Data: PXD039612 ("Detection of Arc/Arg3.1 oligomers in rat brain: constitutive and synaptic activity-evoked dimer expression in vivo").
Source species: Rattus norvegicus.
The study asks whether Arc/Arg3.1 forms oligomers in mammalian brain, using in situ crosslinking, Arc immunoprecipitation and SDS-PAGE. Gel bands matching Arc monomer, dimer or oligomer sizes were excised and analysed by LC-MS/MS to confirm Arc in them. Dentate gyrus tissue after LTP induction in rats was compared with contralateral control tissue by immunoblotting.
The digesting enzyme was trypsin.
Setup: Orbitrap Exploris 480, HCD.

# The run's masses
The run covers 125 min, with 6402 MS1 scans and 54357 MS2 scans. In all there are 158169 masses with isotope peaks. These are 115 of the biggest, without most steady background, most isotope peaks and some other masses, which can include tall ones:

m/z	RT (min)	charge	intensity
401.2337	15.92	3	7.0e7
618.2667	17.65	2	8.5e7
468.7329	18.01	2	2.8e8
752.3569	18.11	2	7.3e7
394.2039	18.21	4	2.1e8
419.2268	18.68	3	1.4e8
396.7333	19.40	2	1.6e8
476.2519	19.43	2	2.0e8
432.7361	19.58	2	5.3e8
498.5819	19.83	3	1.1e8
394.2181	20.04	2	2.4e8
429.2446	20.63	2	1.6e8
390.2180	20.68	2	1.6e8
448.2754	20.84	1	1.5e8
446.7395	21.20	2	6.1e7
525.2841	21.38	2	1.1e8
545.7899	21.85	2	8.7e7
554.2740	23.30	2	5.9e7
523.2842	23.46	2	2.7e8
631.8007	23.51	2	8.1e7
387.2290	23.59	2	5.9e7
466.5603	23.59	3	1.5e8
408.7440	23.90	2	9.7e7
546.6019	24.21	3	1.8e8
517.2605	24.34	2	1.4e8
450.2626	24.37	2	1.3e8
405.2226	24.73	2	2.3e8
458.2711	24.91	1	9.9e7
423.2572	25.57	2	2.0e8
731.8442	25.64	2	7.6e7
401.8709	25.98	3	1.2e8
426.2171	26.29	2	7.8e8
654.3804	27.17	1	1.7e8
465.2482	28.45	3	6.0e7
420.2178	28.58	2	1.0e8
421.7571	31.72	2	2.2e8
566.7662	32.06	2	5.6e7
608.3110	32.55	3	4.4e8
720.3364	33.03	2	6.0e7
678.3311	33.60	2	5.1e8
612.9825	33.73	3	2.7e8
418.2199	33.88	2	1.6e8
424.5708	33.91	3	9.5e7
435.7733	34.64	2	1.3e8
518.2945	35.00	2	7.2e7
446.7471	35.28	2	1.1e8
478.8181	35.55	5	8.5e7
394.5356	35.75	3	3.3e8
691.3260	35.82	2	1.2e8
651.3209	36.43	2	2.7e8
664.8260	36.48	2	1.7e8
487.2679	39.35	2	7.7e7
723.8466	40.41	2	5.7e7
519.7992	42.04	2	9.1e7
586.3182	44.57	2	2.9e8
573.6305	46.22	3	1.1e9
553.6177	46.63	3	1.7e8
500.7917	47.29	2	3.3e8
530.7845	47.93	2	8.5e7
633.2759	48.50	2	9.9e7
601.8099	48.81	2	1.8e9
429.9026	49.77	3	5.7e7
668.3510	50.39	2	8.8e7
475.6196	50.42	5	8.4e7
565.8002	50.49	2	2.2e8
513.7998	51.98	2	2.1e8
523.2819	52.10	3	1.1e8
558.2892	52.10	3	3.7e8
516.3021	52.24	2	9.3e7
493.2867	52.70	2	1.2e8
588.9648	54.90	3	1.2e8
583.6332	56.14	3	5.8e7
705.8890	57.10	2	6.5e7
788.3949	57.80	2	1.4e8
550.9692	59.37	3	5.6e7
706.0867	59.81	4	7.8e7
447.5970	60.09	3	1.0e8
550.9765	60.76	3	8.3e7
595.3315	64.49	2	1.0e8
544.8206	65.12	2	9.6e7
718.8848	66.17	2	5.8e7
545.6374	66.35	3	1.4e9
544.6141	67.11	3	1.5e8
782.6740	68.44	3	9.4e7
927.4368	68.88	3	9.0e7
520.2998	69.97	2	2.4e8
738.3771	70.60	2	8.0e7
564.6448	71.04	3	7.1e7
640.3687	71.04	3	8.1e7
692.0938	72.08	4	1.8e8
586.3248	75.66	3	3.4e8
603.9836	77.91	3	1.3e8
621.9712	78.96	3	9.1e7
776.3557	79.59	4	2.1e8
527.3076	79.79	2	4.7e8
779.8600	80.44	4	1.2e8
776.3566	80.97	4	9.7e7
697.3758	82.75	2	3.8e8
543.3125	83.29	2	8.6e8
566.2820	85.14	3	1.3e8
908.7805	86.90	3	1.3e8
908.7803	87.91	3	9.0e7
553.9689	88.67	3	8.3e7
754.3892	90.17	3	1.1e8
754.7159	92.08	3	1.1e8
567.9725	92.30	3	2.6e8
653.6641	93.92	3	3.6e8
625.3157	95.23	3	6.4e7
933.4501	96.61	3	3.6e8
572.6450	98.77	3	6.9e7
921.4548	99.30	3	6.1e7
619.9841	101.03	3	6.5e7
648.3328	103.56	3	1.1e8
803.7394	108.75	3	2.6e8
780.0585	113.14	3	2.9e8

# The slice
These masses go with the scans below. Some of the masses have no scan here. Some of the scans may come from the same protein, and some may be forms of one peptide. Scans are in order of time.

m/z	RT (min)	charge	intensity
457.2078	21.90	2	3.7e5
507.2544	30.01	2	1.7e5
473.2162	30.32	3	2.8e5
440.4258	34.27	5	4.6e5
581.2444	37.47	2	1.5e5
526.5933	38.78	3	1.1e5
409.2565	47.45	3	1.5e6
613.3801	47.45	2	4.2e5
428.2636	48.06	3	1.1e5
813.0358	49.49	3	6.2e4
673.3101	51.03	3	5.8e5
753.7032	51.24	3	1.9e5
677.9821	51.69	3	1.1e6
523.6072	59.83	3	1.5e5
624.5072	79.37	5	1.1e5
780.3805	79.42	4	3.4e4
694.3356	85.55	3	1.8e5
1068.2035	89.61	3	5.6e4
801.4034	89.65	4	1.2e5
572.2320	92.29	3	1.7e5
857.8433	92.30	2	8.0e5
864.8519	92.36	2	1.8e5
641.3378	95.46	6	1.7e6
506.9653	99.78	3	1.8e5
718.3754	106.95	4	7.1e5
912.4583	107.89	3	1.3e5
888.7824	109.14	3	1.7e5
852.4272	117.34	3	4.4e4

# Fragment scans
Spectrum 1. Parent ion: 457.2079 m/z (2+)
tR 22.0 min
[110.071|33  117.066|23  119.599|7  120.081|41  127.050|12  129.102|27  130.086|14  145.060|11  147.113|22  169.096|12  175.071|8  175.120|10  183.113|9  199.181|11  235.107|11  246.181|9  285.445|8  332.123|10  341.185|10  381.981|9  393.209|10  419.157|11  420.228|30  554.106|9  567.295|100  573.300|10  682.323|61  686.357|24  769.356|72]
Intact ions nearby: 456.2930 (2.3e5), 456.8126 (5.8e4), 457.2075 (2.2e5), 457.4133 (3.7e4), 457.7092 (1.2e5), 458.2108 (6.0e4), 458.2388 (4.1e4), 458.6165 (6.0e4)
Proposed sequence: GSSDFC(+71.04)VK
Assignment confidence: highly likely
Source protein: S-adenosylhomocysteine hydrolase-like protein 1 (Ahcyl1, B5DFN2) (or a close relative)
Peak identities:
117.07: a2
120.08: imm F
127.05: b2-H2O
129.10: y1-H2O
130.09: y1-NH3
145.06: b2
147.11: y1
175.07: SS internal
246.18: y2
420.23: y3
567.30: y4
682.32: y5
769.36: y6

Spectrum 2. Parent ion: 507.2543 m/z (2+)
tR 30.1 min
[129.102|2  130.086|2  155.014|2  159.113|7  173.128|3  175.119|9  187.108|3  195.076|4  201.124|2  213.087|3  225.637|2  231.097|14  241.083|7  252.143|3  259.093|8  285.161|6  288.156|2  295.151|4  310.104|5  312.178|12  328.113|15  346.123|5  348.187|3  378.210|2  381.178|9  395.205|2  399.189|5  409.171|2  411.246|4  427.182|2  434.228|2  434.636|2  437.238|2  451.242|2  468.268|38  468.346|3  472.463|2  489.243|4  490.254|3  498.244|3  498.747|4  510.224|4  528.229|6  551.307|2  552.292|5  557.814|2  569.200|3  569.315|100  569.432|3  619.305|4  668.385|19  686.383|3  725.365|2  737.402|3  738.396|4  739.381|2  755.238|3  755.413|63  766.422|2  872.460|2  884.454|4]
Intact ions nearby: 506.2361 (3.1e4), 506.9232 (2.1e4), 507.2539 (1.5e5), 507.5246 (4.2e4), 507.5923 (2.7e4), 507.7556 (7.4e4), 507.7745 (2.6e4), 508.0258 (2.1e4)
Proposed sequence: EESVTGVHR
Assignment confidence: almost certain
Source protein: S-adenosylhomocysteine hydrolase-like protein 1 (Ahcyl1, B5DFN2)
Peak identities:
159.11: SV-CO internal
173.13: VT-CO internal
175.12: y1
187.11: SV internal
201.12: VT internal
231.10: a2
241.08: b2-H2O
259.09: b2
285.16: y5^2+
288.16: SVT internal
295.15: y2-NH3
312.18: y2
328.11: b3-H2O
346.12: b3
378.21: y7^2+
395.21: TGVH internal
411.25: y3
427.18: b4-H2O
451.24: y4-NH3
468.27: y4
498.24: precursor-H2O^2+
498.75: precursor-NH3^2+
528.23: b5-H2O
551.31: y5-H2O
552.29: y5-NH3
569.32: y5
668.39: y6
737.40: y7-H2O
738.40: y7-NH3
755.41: y7
884.45: y8

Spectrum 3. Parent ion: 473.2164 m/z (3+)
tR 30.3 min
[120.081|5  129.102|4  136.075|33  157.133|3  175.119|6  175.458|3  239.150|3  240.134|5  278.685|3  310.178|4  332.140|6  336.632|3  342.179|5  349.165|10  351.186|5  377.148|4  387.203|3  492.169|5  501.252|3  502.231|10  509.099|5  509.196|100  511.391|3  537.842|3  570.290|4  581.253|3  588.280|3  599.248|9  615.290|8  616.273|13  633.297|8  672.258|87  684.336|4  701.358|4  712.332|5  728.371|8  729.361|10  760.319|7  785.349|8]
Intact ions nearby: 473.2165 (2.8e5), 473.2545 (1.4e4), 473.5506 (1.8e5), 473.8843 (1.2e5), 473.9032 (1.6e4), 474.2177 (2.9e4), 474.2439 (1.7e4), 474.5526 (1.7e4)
Proposed sequence: QKFDNLYC(+57.02)C(+71.04)R
Assignment confidence: highly likely
Source protein: S-adenosylhomocysteine hydrolase-like protein 1 (Ahcyl1, B5DFN2)
Peak identities:
120.08: b2-H2O^2+
136.08: imm Y
175.12: y1
239.15: b2-H2O
240.13: b2-NH3
332.14: y2-NH3
336.63: y4^2+
349.17: y2
377.15: FDN internal
387.20: b3-NH3
492.17: y3-NH3
501.25: b4-H2O
502.23: b4-NH3
509.20: y3
615.29: b5-H2O
616.27: b5-NH3
633.30: b5
672.26: y4
728.37: b6-H2O
729.36: b6-NH3
785.35: y5

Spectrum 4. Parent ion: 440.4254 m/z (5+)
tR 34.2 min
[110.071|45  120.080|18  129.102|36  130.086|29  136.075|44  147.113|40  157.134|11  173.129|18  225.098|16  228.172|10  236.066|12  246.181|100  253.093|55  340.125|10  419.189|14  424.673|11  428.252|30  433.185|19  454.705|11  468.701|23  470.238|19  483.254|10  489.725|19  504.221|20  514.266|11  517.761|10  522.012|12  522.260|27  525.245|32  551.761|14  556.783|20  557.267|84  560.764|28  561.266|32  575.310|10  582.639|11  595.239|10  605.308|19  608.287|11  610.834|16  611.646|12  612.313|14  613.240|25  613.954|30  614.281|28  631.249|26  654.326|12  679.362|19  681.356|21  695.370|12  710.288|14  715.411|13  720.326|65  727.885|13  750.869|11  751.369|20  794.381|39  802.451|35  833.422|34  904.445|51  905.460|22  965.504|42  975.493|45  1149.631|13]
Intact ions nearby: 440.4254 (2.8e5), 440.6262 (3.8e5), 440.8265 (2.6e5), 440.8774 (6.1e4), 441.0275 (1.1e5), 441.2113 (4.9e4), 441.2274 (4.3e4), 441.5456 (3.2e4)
Proposed sequence: IDHSGFSPHAAIYSTRPDVK
Assignment confidence: almost certain
Source protein: Gamma-adducin (Add3, Q62847)
Peak identities:
110.07: imm H
120.08: imm F
129.10: y1-H2O
130.09: y1-NH3
136.08: imm Y
147.11: y1
228.17: y2-H2O
246.18: y2
340.13: DHS internal
470.24: TRPD internal
483.25: y8^2+
489.73: b9^2+
525.25: b10^2+
551.76: b11-H2O^2+
560.76: b11^2+
561.27: b11^2+ isotope
575.31: y10^2+
582.64: y16^3+
608.29: b12-H2O^2+
610.83: y11^2+
611.65: y17^3+
679.36: y12^2+
715.41: y6
727.89: y13^2+
802.45: y7
965.50: y8
1149.63: y10

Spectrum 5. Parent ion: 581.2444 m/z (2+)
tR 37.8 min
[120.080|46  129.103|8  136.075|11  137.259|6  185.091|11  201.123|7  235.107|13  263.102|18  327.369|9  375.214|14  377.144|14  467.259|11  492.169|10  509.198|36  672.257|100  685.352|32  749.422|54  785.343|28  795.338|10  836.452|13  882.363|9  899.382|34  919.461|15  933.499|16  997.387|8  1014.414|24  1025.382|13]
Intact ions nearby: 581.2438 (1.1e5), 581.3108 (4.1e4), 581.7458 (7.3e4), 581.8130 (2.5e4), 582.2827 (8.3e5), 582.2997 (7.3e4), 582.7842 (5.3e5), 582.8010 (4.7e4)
Compared with scan 3, this peptide measures about 256.15 Da lighter. Shared peaks include scan 3's y3, y4 and y5. Shifted by that mass: that scan's b5 to 377.14 (b3 here).
Proposed sequence: FDNLYC(+57.02)C(+57.02)R(+14.02)
Assignment confidence: highly likely
Source protein: S-adenosylhomocysteine hydrolase-like protein 1 (Ahcyl1, B5DFN2)
Peak identities:
120.08: imm F
136.08: imm Y
235.11: a2
263.10: b2
377.14: b3
492.17: y3-NH3
509.20: y3
672.26: y4
785.34: y5
882.36: y6-NH3
899.38: y6
997.39: y7-NH3
1014.41: y7

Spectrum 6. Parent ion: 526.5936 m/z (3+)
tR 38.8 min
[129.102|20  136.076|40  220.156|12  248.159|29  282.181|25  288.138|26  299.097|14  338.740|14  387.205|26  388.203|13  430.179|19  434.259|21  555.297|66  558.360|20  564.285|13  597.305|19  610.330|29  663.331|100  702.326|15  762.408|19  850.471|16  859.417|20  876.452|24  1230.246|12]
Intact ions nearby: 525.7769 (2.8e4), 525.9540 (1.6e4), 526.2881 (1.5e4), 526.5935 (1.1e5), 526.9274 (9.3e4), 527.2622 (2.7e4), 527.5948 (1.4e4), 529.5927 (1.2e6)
Proposed sequence: LC(+71.04)VPAM(+15.99)NVNDSVTK
Assignment confidence: more likely than not
Source protein: S-adenosylhomocysteine hydrolase-like protein 1 (Ahcyl1, B5DFN2), if the peptide is right
Peak identities:
129.10: y1-H2O
248.16: y2
288.14: b2
387.21: b3
434.26: y4
555.30: b5
663.33: y6
702.33: b6
762.41: y7
859.42: y8-NH3
876.45: y8

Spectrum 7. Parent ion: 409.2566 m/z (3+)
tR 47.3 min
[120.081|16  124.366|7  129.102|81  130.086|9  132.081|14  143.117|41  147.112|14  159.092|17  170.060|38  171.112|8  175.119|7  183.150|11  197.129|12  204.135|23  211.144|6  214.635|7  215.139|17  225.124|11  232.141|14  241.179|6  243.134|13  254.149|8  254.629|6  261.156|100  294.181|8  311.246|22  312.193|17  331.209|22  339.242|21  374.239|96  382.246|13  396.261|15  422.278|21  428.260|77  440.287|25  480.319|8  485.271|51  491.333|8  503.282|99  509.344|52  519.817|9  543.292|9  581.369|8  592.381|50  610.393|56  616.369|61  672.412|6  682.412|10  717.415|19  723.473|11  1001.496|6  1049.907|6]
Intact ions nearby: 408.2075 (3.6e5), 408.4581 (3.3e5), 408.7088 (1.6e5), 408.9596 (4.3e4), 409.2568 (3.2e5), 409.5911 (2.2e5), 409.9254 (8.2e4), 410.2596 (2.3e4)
Proposed sequence: GIKPITLELGGK
Assignment confidence: almost certain
Source protein: 4-trimethylaminobutyraldehyde dehydrogenase (Aldh9a1, Q9JLJ3)
Peak identities:
129.10: y1-H2O
130.09: y1-NH3
143.12: a2
147.11: y1
171.11: b2
183.15: PI-CO internal
197.13: IT-H2O internal
204.14: y2
211.14: PI internal
215.14: IT internal
225.12: LE-H2O internal
243.13: LE internal
261.16: y3
294.18: PIT-H2O internal
312.19: PIT internal
339.24: IKP internal
374.24: y4
396.26: b4
440.29: KPIT internal
485.27: y5-H2O
491.33: b5-H2O
503.28: y5
509.34: b5
519.82: y10-NH3^2+
592.38: b6-H2O
610.39: b6
616.37: y6
717.42: y7
723.47: b7

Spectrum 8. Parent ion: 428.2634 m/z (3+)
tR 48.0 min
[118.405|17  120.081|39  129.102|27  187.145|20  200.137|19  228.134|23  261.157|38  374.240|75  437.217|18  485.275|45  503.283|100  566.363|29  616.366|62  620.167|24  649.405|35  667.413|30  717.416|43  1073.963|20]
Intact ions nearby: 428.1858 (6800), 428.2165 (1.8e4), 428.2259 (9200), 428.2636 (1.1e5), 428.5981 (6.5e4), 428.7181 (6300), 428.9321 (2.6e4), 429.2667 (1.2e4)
Relative to scan 7, this peptide measures about 57.02 Da heavier. Recurring here: scan 7's y3, y4, y5, y6 and y7. Moved by the same mass: scan 7's b2 to 228.13, b5 to 566.36, b6 to 667.41.
Proposed sequence: (+57.02)-GIKPITLELGGK
Assignment confidence: about even
Lower-ranked matches: GIK(+57.02)PITLELGGK (less likely)
The fragments leave the site open.
Source protein: 4-trimethylaminobutyraldehyde dehydrogenase (Aldh9a1, Q9JLJ3), if the peptide is right
Peak identities (first sequence):
129.10: y1-H2O
200.14: a2
228.13: b2
261.16: y3
374.24: y4
485.28: y5-H2O
503.28: y5
566.36: b5
616.37: y6
649.41: b6-H2O
667.41: b6
717.42: y7

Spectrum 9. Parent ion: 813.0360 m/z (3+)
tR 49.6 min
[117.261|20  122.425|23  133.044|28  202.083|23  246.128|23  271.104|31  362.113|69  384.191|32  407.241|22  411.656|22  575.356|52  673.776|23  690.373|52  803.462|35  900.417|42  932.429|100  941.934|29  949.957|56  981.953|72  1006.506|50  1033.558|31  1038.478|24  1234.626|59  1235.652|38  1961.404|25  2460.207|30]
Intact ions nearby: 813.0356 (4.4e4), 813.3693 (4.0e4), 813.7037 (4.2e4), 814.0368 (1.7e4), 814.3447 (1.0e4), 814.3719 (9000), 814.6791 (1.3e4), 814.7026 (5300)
Proposed sequence: NSC(+57.02)IVC(+71.04)NM(+15.99)GHSNTEIDVTSLR
Assignment confidence: less likely
Source protein: S-adenosylhomocysteine hydrolase-like protein 1 (Ahcyl1, B5DFN2), if the peptide is right
Peak identities:
133.04: imm C(cam)
202.08: b2
362.11: b3
575.36: y5
690.37: y6
803.46: y7
900.42: y16-CH4SO^2+
932.43: y16^2+
949.96: y17-CH4SO^2+
981.95: y17^2+
1033.56: y9
1038.48: y18^2+
1234.63: y11

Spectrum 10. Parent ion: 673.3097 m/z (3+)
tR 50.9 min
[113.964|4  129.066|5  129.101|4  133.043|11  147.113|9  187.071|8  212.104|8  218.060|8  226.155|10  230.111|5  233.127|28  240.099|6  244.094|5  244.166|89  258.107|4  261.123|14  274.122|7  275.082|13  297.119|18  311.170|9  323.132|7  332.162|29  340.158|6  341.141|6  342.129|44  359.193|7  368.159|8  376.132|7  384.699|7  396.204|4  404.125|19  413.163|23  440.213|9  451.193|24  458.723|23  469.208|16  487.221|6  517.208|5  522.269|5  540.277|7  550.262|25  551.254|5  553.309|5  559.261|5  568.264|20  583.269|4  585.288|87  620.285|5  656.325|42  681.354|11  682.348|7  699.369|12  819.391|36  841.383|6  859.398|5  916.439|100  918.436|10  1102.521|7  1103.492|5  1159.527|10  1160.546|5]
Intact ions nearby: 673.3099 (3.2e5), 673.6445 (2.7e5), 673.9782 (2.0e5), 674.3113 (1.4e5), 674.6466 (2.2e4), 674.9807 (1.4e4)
Proposed sequence: EQGATVLC(+57.02)GGEPYAPEDPK
Assignment confidence: almost certain
Source protein: 4-trimethylaminobutyraldehyde dehydrogenase (Aldh9a1, Q9JLJ3)
Peak identities:
129.07: GA internal
129.10: y1-H2O
133.04: imm C(cam)
147.11: y1
187.07: GE internal
218.06: C(+57.02)G internal
226.16: y2-H2O
230.11: a2
233.13: PY-CO internal
240.10: b2-H2O
244.09: GGE internal
244.17: y2
258.11: b2
261.12: PY internal
274.12: LC(+57.02) internal
275.08: C(+57.02)GG internal
297.12: b3-H2O
332.16: PYA internal
342.13: PED internal
359.19: y3
368.16: b4-H2O
404.13: C(+57.02)GGE internal
458.72: y8^2+
469.21: b5-H2O
487.22: b5
585.29: y5
656.33: y6
681.35: b7-H2O
682.35: b7-NH3
699.37: b7
819.39: y7
841.38: b8-H2O
859.40: b8
916.44: y8
1159.53: y11

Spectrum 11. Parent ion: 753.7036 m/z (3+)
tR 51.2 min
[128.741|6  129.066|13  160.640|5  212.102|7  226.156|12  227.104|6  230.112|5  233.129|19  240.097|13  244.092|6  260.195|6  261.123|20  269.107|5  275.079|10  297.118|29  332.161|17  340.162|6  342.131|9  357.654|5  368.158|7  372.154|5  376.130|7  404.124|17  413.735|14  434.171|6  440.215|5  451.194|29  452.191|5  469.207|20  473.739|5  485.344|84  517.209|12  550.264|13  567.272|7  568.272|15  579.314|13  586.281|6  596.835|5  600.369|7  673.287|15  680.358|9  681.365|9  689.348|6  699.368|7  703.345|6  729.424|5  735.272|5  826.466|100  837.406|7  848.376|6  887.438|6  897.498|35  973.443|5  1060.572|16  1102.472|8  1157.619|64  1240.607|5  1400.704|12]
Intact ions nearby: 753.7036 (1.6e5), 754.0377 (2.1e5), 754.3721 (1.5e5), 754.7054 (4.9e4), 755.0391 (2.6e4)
Compared with scan 10, the neutral mass is about 241.18 Da heavier. The peaks in common include scan 10's b7. Moved by the same mass: scan 10's y2 to 485.34 (y4 here), y3 to 600.37 (y5 here), y5 to 826.47 (y7 here), y6 to 897.50 (y8 here), y7 to 1060.57 (y9 here).
Proposed sequence: EQGATVLC(+57.02)GGEPYAPEDPKLK
Assignment confidence: almost certain
Source protein: 4-trimethylaminobutyraldehyde dehydrogenase (Aldh9a1, Q9JLJ3)
Peak identities:
129.07: GA internal
226.16: PK internal
227.10: EP internal
230.11: a2
233.13: PY-CO internal
240.10: b2-H2O
244.09: GGE internal
260.20: y2
261.12: PY internal
275.08: C(+57.02)GG internal
297.12: b3-H2O
332.16: PYA internal
342.13: PED internal
368.16: b4-H2O
404.12: C(+57.02)GGE internal
413.74: y7^2+
469.21: b5-H2O
485.34: y4
567.27: PEDPK internal
568.27: b6-H2O
579.31: y10^2+
586.28: b6
600.37: y5
673.29: PYAPED internal
680.36: PEDPKL internal
681.37: b7-H2O
699.37: b7
729.42: y6
826.47: y7
837.41: y15^2+
897.50: y8
973.44: b10
1060.57: y9
1102.47: b11
1157.62: y10
1400.70: y13

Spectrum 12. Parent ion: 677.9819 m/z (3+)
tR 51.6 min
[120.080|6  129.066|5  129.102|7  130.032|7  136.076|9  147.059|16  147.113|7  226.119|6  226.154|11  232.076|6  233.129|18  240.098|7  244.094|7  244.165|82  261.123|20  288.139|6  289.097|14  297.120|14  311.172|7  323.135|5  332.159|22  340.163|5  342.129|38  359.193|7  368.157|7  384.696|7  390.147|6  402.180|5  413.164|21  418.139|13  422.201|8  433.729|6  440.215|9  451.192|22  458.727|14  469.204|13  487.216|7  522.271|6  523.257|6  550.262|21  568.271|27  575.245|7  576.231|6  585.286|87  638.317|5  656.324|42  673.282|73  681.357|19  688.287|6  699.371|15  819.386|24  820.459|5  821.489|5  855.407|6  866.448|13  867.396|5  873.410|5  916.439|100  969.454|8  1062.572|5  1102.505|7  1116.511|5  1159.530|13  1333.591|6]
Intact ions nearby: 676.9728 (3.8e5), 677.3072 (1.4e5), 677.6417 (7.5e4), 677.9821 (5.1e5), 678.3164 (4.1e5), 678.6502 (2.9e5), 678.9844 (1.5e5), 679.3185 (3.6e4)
Compared with scan 10, the neutral mass is about 14.02 Da heavier. The peaks in common include that scan's y2, y3, y5, y6, y7, y8, y8^2+ and y11. Moved by the same mass: scan 10's b8 to 873.41.
Proposed sequence: EQGATVLC(+71.04)GGEPYAPEDPK
Assignment confidence: highly likely
Source protein: 4-trimethylaminobutyraldehyde dehydrogenase (Aldh9a1, Q9JLJ3)
Peak identities:
129.07: GA internal
129.10: y1-H2O
136.08: imm Y
147.11: y1
226.15: y2-H2O
232.08: C(+71.04)G internal
233.13: PY-CO internal
240.10: b2-H2O
244.09: GGE internal
244.17: y2
261.12: PY internal
288.14: LC(+71.04) internal
289.10: C(+71.04)GG internal
297.12: b3-H2O
332.16: PYA internal
342.13: PED internal
359.19: y3
368.16: b4-H2O
402.18: LC(+71.04)GG internal
413.16: APED internal
418.14: C(+71.04)GGE internal
458.73: y8^2+
469.20: b5-H2O
487.22: b5
568.27: b6-H2O
585.29: y5
638.32: y6-H2O
656.32: y6
673.28: PYAPED internal
681.36: b7-H2O
699.37: b7
819.39: y7
855.41: b8-H2O
873.41: b8
916.44: y8
969.45: b10-H2O
1102.51: y10
1116.51: b11
1159.53: y11
1333.59: y12

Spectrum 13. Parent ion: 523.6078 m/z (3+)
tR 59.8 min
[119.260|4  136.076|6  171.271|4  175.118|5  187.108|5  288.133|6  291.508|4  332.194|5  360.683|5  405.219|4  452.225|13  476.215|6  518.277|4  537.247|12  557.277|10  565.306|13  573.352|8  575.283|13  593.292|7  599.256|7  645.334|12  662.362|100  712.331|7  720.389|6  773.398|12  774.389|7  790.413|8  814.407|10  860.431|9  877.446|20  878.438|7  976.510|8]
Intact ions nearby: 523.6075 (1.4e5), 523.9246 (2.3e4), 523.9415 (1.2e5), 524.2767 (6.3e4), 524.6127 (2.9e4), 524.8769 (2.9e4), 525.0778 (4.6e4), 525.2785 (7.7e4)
Proposed sequence: STGTFVVSQPLNYR
Assignment confidence: almost certain
Source protein: 4-trimethylaminobutyraldehyde dehydrogenase (Aldh9a1, Q9JLJ3)
Peak identities:
136.08: imm Y
175.12: y1
187.11: VS internal
452.23: y3
476.22: b5-H2O
565.31: y4
575.28: b6-H2O
593.29: b6
645.33: y5-NH3
662.36: y5
773.40: y6-NH3
790.41: y6
860.43: y7-NH3
877.45: y7
976.51: y8

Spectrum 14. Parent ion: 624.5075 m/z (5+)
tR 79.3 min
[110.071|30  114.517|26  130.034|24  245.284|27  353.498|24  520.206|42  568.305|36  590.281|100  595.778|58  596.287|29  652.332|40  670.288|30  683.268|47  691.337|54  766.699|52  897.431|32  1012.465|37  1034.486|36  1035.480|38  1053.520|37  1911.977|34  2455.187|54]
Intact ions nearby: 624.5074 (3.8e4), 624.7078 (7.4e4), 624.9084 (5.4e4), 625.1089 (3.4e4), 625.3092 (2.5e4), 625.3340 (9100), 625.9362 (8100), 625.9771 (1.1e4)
Proposed sequence: KM(+15.99)DEYVASLHLPTFDAHLTELTDEQAK
Assignment confidence: highly likely
Source protein: a variant or close relative of S-adenosylhomocysteine hydrolase-like protein 1 (Ahcyl1, B5DFN2)
Peak identities:
110.07: imm H
520.21: b4
590.28: y5
595.78: b10^2+
652.33: b11^2+
683.27: b5
691.34: y6
1034.49: y9
1035.48: b9-H2O

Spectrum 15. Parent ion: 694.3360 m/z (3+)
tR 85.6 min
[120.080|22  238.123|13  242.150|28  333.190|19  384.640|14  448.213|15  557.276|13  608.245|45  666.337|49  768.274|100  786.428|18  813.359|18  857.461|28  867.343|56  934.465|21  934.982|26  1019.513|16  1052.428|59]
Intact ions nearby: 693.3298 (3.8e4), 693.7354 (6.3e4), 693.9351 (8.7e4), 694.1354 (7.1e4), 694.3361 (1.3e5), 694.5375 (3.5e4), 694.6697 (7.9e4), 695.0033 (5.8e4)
Proposed sequence: GALLANFLTQGQVC(+57.02)C(+57.02)N(+0.98)GTR
Assignment confidence: highly likely
Source protein: 4-trimethylaminobutyraldehyde dehydrogenase (Aldh9a1, Q9JLJ3)
Peak identities:
120.08: imm F
242.15: b3
333.19: y3
384.64: y6^2+
448.21: y4
608.25: y5
768.27: y6
867.34: y7
1052.43: y9

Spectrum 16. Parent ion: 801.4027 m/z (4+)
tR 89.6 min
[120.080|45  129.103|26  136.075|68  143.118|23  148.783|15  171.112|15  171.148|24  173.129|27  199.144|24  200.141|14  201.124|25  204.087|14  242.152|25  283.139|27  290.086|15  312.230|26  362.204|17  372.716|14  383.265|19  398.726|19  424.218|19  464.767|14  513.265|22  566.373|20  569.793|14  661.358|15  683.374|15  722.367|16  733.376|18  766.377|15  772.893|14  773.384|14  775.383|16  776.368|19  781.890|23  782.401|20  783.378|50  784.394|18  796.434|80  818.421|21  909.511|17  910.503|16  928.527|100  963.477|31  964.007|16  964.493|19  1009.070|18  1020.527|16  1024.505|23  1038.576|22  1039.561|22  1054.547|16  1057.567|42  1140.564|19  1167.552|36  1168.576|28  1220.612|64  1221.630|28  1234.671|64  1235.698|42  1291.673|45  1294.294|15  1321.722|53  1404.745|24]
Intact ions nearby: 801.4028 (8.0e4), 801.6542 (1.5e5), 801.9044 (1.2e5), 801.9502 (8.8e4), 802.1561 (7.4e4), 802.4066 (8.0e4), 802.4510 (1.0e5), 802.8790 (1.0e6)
Proposed sequence: VAAELQAGTC(+57.02)YINNYNVSPVELPFGGYKK
Assignment confidence: highly likely
Source protein: 4-trimethylaminobutyraldehyde dehydrogenase (Aldh9a1, Q9JLJ3)
Peak identities:
120.08: imm F
129.10: y1-H2O
136.08: imm Y
143.12: a2
171.11: b2
242.15: b3
398.73: y7^2+
661.36: y12^2+
683.37: b7
796.43: y7
909.51: y8
963.48: y17^2+
1038.58: y9
1234.67: y11
1321.72: y12

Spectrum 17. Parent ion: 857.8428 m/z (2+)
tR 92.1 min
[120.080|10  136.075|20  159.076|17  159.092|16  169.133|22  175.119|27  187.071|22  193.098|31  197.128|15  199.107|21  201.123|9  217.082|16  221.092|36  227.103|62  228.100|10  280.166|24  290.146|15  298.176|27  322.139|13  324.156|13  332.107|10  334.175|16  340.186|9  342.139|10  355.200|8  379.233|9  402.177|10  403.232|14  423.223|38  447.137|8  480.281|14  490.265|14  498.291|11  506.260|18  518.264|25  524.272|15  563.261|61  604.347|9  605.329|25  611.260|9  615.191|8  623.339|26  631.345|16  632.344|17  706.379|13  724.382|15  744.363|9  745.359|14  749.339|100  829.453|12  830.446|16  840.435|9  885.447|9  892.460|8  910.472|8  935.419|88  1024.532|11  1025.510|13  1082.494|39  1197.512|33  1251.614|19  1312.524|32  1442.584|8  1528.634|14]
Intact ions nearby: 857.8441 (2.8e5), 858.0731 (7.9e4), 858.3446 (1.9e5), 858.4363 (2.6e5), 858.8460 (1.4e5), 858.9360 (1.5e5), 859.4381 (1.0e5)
Proposed sequence: GESEDDFWWC(+57.02)IDR
Assignment confidence: almost certain
Source protein: S-adenosylhomocysteine hydrolase-like protein 1 (Ahcyl1, B5DFN2)
Peak identities:
120.08: imm F
159.08: a2
159.09: imm W
175.12: y1
187.07: b2
290.15: y2
332.11: SED internal
403.23: y3
447.14: SEDD internal
563.26: y4
615.19: b6-H2O
749.34: y5
935.42: y6
1082.49: y7
1197.51: y8
1528.63: y11

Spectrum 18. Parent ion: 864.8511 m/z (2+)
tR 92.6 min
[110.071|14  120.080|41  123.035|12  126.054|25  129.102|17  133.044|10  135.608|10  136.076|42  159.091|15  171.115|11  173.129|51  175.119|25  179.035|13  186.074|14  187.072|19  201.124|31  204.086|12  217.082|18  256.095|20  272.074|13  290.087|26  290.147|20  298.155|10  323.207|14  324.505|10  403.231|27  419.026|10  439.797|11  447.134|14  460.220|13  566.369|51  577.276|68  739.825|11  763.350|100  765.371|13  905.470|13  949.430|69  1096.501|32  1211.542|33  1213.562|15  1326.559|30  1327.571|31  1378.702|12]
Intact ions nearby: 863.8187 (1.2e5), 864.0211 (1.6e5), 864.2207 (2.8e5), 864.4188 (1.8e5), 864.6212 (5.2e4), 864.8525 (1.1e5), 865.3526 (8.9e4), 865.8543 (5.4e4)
Compared with scan 17, this peptide measures about 14.02 Da heavier. Shared peaks include scan 17's b2, y1, y2 and y3. Shifted by that mass: scan 17's y4 to 577.28, y5 to 763.35, y6 to 949.43, y7 to 1096.50, y8 to 1211.54.
Proposed sequence: GESEDDFWWC(+71.04)IDR
Assignment confidence: highly likely
Source protein: S-adenosylhomocysteine hydrolase-like protein 1 (Ahcyl1, B5DFN2)
Peak identities:
120.08: imm F
159.09: imm W
175.12: y1
187.07: b2
217.08: ES internal
256.10: b3-H2O
290.15: y2
403.23: y3
447.13: SEDD internal
577.28: y4
763.35: y5
949.43: y6
1096.50: y7
1211.54: y8
1326.56: y9
1327.57: y9 isotope

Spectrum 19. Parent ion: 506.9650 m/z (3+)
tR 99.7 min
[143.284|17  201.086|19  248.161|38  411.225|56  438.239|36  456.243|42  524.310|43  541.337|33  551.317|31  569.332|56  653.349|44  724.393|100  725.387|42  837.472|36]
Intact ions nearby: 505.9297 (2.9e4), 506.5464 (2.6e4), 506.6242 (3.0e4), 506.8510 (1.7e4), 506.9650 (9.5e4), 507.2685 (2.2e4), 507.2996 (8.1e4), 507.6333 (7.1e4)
Proposed sequence: TPVSALLLAEIYTK
Assignment confidence: almost certain
Source protein: 4-trimethylaminobutyraldehyde dehydrogenase (Aldh9a1, Q9JLJ3)
Peak identities:
201.09: AE internal
248.16: y2
411.23: y3
438.24: b5-H2O
456.24: b5
524.31: y4
541.34: a6
551.32: b6-H2O
569.33: b6
653.35: y5
724.39: y6
837.47: y7

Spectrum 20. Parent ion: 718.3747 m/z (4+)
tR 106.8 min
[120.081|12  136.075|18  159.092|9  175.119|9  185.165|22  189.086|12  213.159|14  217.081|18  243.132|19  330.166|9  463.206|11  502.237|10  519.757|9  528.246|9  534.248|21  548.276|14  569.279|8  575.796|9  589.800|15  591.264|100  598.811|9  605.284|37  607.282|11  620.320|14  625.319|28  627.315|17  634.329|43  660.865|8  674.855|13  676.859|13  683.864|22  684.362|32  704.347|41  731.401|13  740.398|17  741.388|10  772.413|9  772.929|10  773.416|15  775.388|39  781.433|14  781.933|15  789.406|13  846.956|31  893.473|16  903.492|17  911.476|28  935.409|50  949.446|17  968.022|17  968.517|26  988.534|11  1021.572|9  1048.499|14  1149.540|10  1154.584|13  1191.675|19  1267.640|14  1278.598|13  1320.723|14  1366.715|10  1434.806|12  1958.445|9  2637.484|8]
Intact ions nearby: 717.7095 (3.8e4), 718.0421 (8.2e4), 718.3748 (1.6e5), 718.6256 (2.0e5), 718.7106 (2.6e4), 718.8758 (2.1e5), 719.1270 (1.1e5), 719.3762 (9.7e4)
Proposed sequence: IVGC(+71.04)THITAQTAVLIETLC(+57.02)ALGAQC(+57.02)R
Assignment confidence: more likely than not
Source protein: S-adenosylhomocysteine hydrolase-like protein 1 (Ahcyl1, B5DFN2), if the peptide is right
Peak identities:
175.12: y1
185.17: a2
213.16: b2
243.13: IE internal
463.21: y3
534.25: y4
548.28: b10^2+
589.80: b11-H2O^2+
591.26: y5
598.81: b11^2+
625.32: b12-H2O^2+
634.33: b12^2+
674.86: b13-H2O^2+
683.86: b13^2+
684.36: b13^2+ isotope
704.35: y6
731.40: b14-H2O^2+
740.40: b14^2+
775.39: y7
903.49: b17-NH3^2+
935.41: y8
968.52: b18^2+
1048.50: y9
1149.54: y10
1154.58: y21-H2O^2+
1267.64: b12
1278.60: y11
1366.72: b13

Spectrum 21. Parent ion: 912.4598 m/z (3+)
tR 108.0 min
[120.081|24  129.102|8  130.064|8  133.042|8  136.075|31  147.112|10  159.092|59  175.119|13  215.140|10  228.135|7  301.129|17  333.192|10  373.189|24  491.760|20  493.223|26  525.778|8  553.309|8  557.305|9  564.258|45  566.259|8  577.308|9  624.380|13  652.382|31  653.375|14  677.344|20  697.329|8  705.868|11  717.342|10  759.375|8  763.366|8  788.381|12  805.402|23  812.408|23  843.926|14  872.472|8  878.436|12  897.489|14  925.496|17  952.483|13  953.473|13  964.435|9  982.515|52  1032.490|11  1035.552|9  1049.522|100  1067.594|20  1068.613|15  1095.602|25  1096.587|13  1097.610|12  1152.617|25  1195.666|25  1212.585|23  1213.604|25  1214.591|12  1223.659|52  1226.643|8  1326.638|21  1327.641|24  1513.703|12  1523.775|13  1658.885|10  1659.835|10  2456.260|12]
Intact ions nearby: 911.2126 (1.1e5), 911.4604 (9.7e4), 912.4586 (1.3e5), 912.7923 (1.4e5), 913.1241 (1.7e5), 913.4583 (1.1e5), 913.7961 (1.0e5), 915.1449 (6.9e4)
Proposed sequence: REPLGVC(+57.02)LGIGAWNYPFQIAC(+57.02)WK
Assignment confidence: almost certain
Source protein: 4-trimethylaminobutyraldehyde dehydrogenase (Aldh9a1, Q9JLJ3)
Peak identities:
120.08: imm F
129.10: y1-H2O
133.04: imm C(cam)
136.08: imm Y
147.11: y1
159.09: imm W
228.14: GIG internal
301.13: WN internal
333.19: y2
373.19: VC(+57.02)L internal
491.76: b9^2+
493.22: y3
553.31: b5
557.31: PFQIA internal
564.26: y4
624.38: a6
652.38: b6
677.34: y5
717.34: PFQIAC(+57.02) internal
788.38: y6-NH3
805.40: y6
812.41: b7
843.93: b15^2+
925.50: b8
982.52: b9
1032.49: y8-NH3
1049.52: y8
1095.60: b10
1152.62: b11
1195.67: a12
1212.59: y9
1223.66: b12
1326.64: y10
1327.64: y10 isotope
1523.78: b14

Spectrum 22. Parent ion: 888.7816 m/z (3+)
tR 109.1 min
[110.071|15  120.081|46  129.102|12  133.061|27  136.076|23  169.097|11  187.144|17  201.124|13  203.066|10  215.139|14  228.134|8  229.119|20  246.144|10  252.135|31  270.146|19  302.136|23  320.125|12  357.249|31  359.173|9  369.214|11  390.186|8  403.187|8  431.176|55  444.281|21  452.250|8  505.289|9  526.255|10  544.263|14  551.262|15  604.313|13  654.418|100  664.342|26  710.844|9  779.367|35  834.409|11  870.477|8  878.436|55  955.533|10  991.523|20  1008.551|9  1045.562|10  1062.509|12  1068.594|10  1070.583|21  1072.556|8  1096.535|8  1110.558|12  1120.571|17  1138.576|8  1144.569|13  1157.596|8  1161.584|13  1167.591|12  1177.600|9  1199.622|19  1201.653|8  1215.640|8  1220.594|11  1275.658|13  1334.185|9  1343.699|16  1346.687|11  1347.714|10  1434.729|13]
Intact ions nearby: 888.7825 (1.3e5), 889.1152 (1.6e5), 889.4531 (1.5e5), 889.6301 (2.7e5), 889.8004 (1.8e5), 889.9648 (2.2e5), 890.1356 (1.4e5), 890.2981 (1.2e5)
Proposed sequence: SDVEIPATVTAFSFEDDSVPLSPLK
Assignment confidence: highly likely
Source protein: Gamma-adducin (Add3, Q62847)
Peak identities:
120.08: imm F
129.10: y1-H2O
203.07: b2
252.14: PAT-H2O internal
270.15: PAT internal
302.14: b3
357.25: y3
369.21: PATV internal
431.18: b4
444.28: y4
526.26: b5-H2O
544.26: b5
654.42: y6
955.53: y9
1070.58: y10
1199.62: y11
1346.69: y12

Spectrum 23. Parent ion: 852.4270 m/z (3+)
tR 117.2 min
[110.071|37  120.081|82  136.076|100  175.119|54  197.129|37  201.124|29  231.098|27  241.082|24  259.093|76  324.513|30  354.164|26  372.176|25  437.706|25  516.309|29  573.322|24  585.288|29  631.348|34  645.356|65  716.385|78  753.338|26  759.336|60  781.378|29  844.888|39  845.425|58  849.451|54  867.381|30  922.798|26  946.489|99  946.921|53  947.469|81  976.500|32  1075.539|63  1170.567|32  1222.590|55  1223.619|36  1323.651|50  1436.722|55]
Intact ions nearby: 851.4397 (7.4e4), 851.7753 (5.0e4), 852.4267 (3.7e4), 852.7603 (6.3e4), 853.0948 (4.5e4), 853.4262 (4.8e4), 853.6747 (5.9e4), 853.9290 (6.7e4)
Proposed sequence: EEIFGPVM(+15.99)SILTFETEAEVLER
Assignment confidence: almost certain
Source protein: 4-trimethylaminobutyraldehyde dehydrogenase (Aldh9a1, Q9JLJ3)
Peak identities:
120.08: imm F
175.12: y1
197.13: PV internal
201.12: SI internal
231.10: a2
241.08: b2-H2O
259.09: b2
354.16: b3-H2O
372.18: b3
516.31: y4
645.36: y5
716.39: y6
845.43: y7
946.49: y8
1075.54: y9
1222.59: y10
1323.65: y11
1436.72: y12

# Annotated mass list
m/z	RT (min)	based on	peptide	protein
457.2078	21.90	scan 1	GSSDFC(+71.04)VK	Ahcyl1 (or a close relative)
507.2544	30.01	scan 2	EESVTGVHR	Ahcyl1
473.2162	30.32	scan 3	QKFDNLYC(+57.02)C(+71.04)R	Ahcyl1
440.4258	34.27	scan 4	IDHSGFSPHAAIYSTRPDVK	Add3
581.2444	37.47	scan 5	FDNLYC(+57.02)C(+57.02)R(+14.02)	Ahcyl1
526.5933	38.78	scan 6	LC(+71.04)VPAM(+15.99)NVNDSVTK (uncertain)	Ahcyl1, if the peptide is right
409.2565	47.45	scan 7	GIKPITLELGGK	Aldh9a1
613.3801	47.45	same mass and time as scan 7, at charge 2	GIKPITLELGGK	Aldh9a1
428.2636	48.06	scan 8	(+57.02)-GIKPITLELGGK (uncertain)	Aldh9a1, if the peptide is right
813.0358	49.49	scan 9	NSC(+57.02)IVC(+71.04)NM(+15.99)GHSNTEIDVTSLR (only a guess)	Ahcyl1, if the peptide is right
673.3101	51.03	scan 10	EQGATVLC(+57.02)GGEPYAPEDPK	Aldh9a1
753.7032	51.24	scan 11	EQGATVLC(+57.02)GGEPYAPEDPKLK	Aldh9a1
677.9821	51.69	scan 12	EQGATVLC(+71.04)GGEPYAPEDPK	Aldh9a1
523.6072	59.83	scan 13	STGTFVVSQPLNYR	Aldh9a1
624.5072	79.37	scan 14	KM(+15.99)DEYVASLHLPTFDAHLTELTDEQAK	a variant or close relative of Ahcyl1
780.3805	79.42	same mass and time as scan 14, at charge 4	KM(+15.99)DEYVASLHLPTFDAHLTELTDEQAK	a variant or close relative of Ahcyl1
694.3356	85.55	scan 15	GALLANFLTQGQVC(+57.02)C(+57.02)N(+0.98)GTR	Aldh9a1
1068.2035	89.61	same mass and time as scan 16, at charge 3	VAAELQAGTC(+57.02)YINNYNVSPVELPFGGYKK	Aldh9a1
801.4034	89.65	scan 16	VAAELQAGTC(+57.02)YINNYNVSPVELPFGGYKK	Aldh9a1
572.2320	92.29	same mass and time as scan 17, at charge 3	GESEDDFWWC(+57.02)IDR	Ahcyl1
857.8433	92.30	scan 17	GESEDDFWWC(+57.02)IDR	Ahcyl1
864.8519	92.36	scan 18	GESEDDFWWC(+71.04)IDR	Ahcyl1
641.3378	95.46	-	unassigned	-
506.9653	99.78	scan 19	TPVSALLLAEIYTK	Aldh9a1
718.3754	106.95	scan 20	IVGC(+71.04)THITAQTAVLIETLC(+57.02)ALGAQC(+57.02)R (uncertain)	Ahcyl1, if the peptide is right
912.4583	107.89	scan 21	REPLGVC(+57.02)LGIGAWNYPFQIAC(+57.02)WK	Aldh9a1
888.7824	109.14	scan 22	SDVEIPATVTAFSFEDDSVPLSPLK	Add3
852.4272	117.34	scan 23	EEIFGPVM(+15.99)SILTFETEAEVLER	Aldh9a1

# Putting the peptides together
- Scans 1, 2, 3, 5, 14, 17 and 18: 6 peptides of S-adenosylhomocysteine hydrolase-like protein 1 (Ahcyl1, B5DFN2) or of its close relatives. Scans 6, 9 and 20 may belong here too.
- Scans 4 and 22: 2 peptides of Gamma-adducin (Add3, Q62847). These scans cover residues 208-227 and 402-426 of its 705 residues.
- Scans 7, 10, 11, 12, 13, 15, 16, 19, 21 and 23: 9 peptides of 4-trimethylaminobutyraldehyde dehydrogenase (Aldh9a1, Q9JLJ3). These scans cover residues 2-15, 144-166, 185-198, 247-258, 275-293, 348-368, 390-411 and 434-462 of its 494 residues. Scan 8 may belong here too.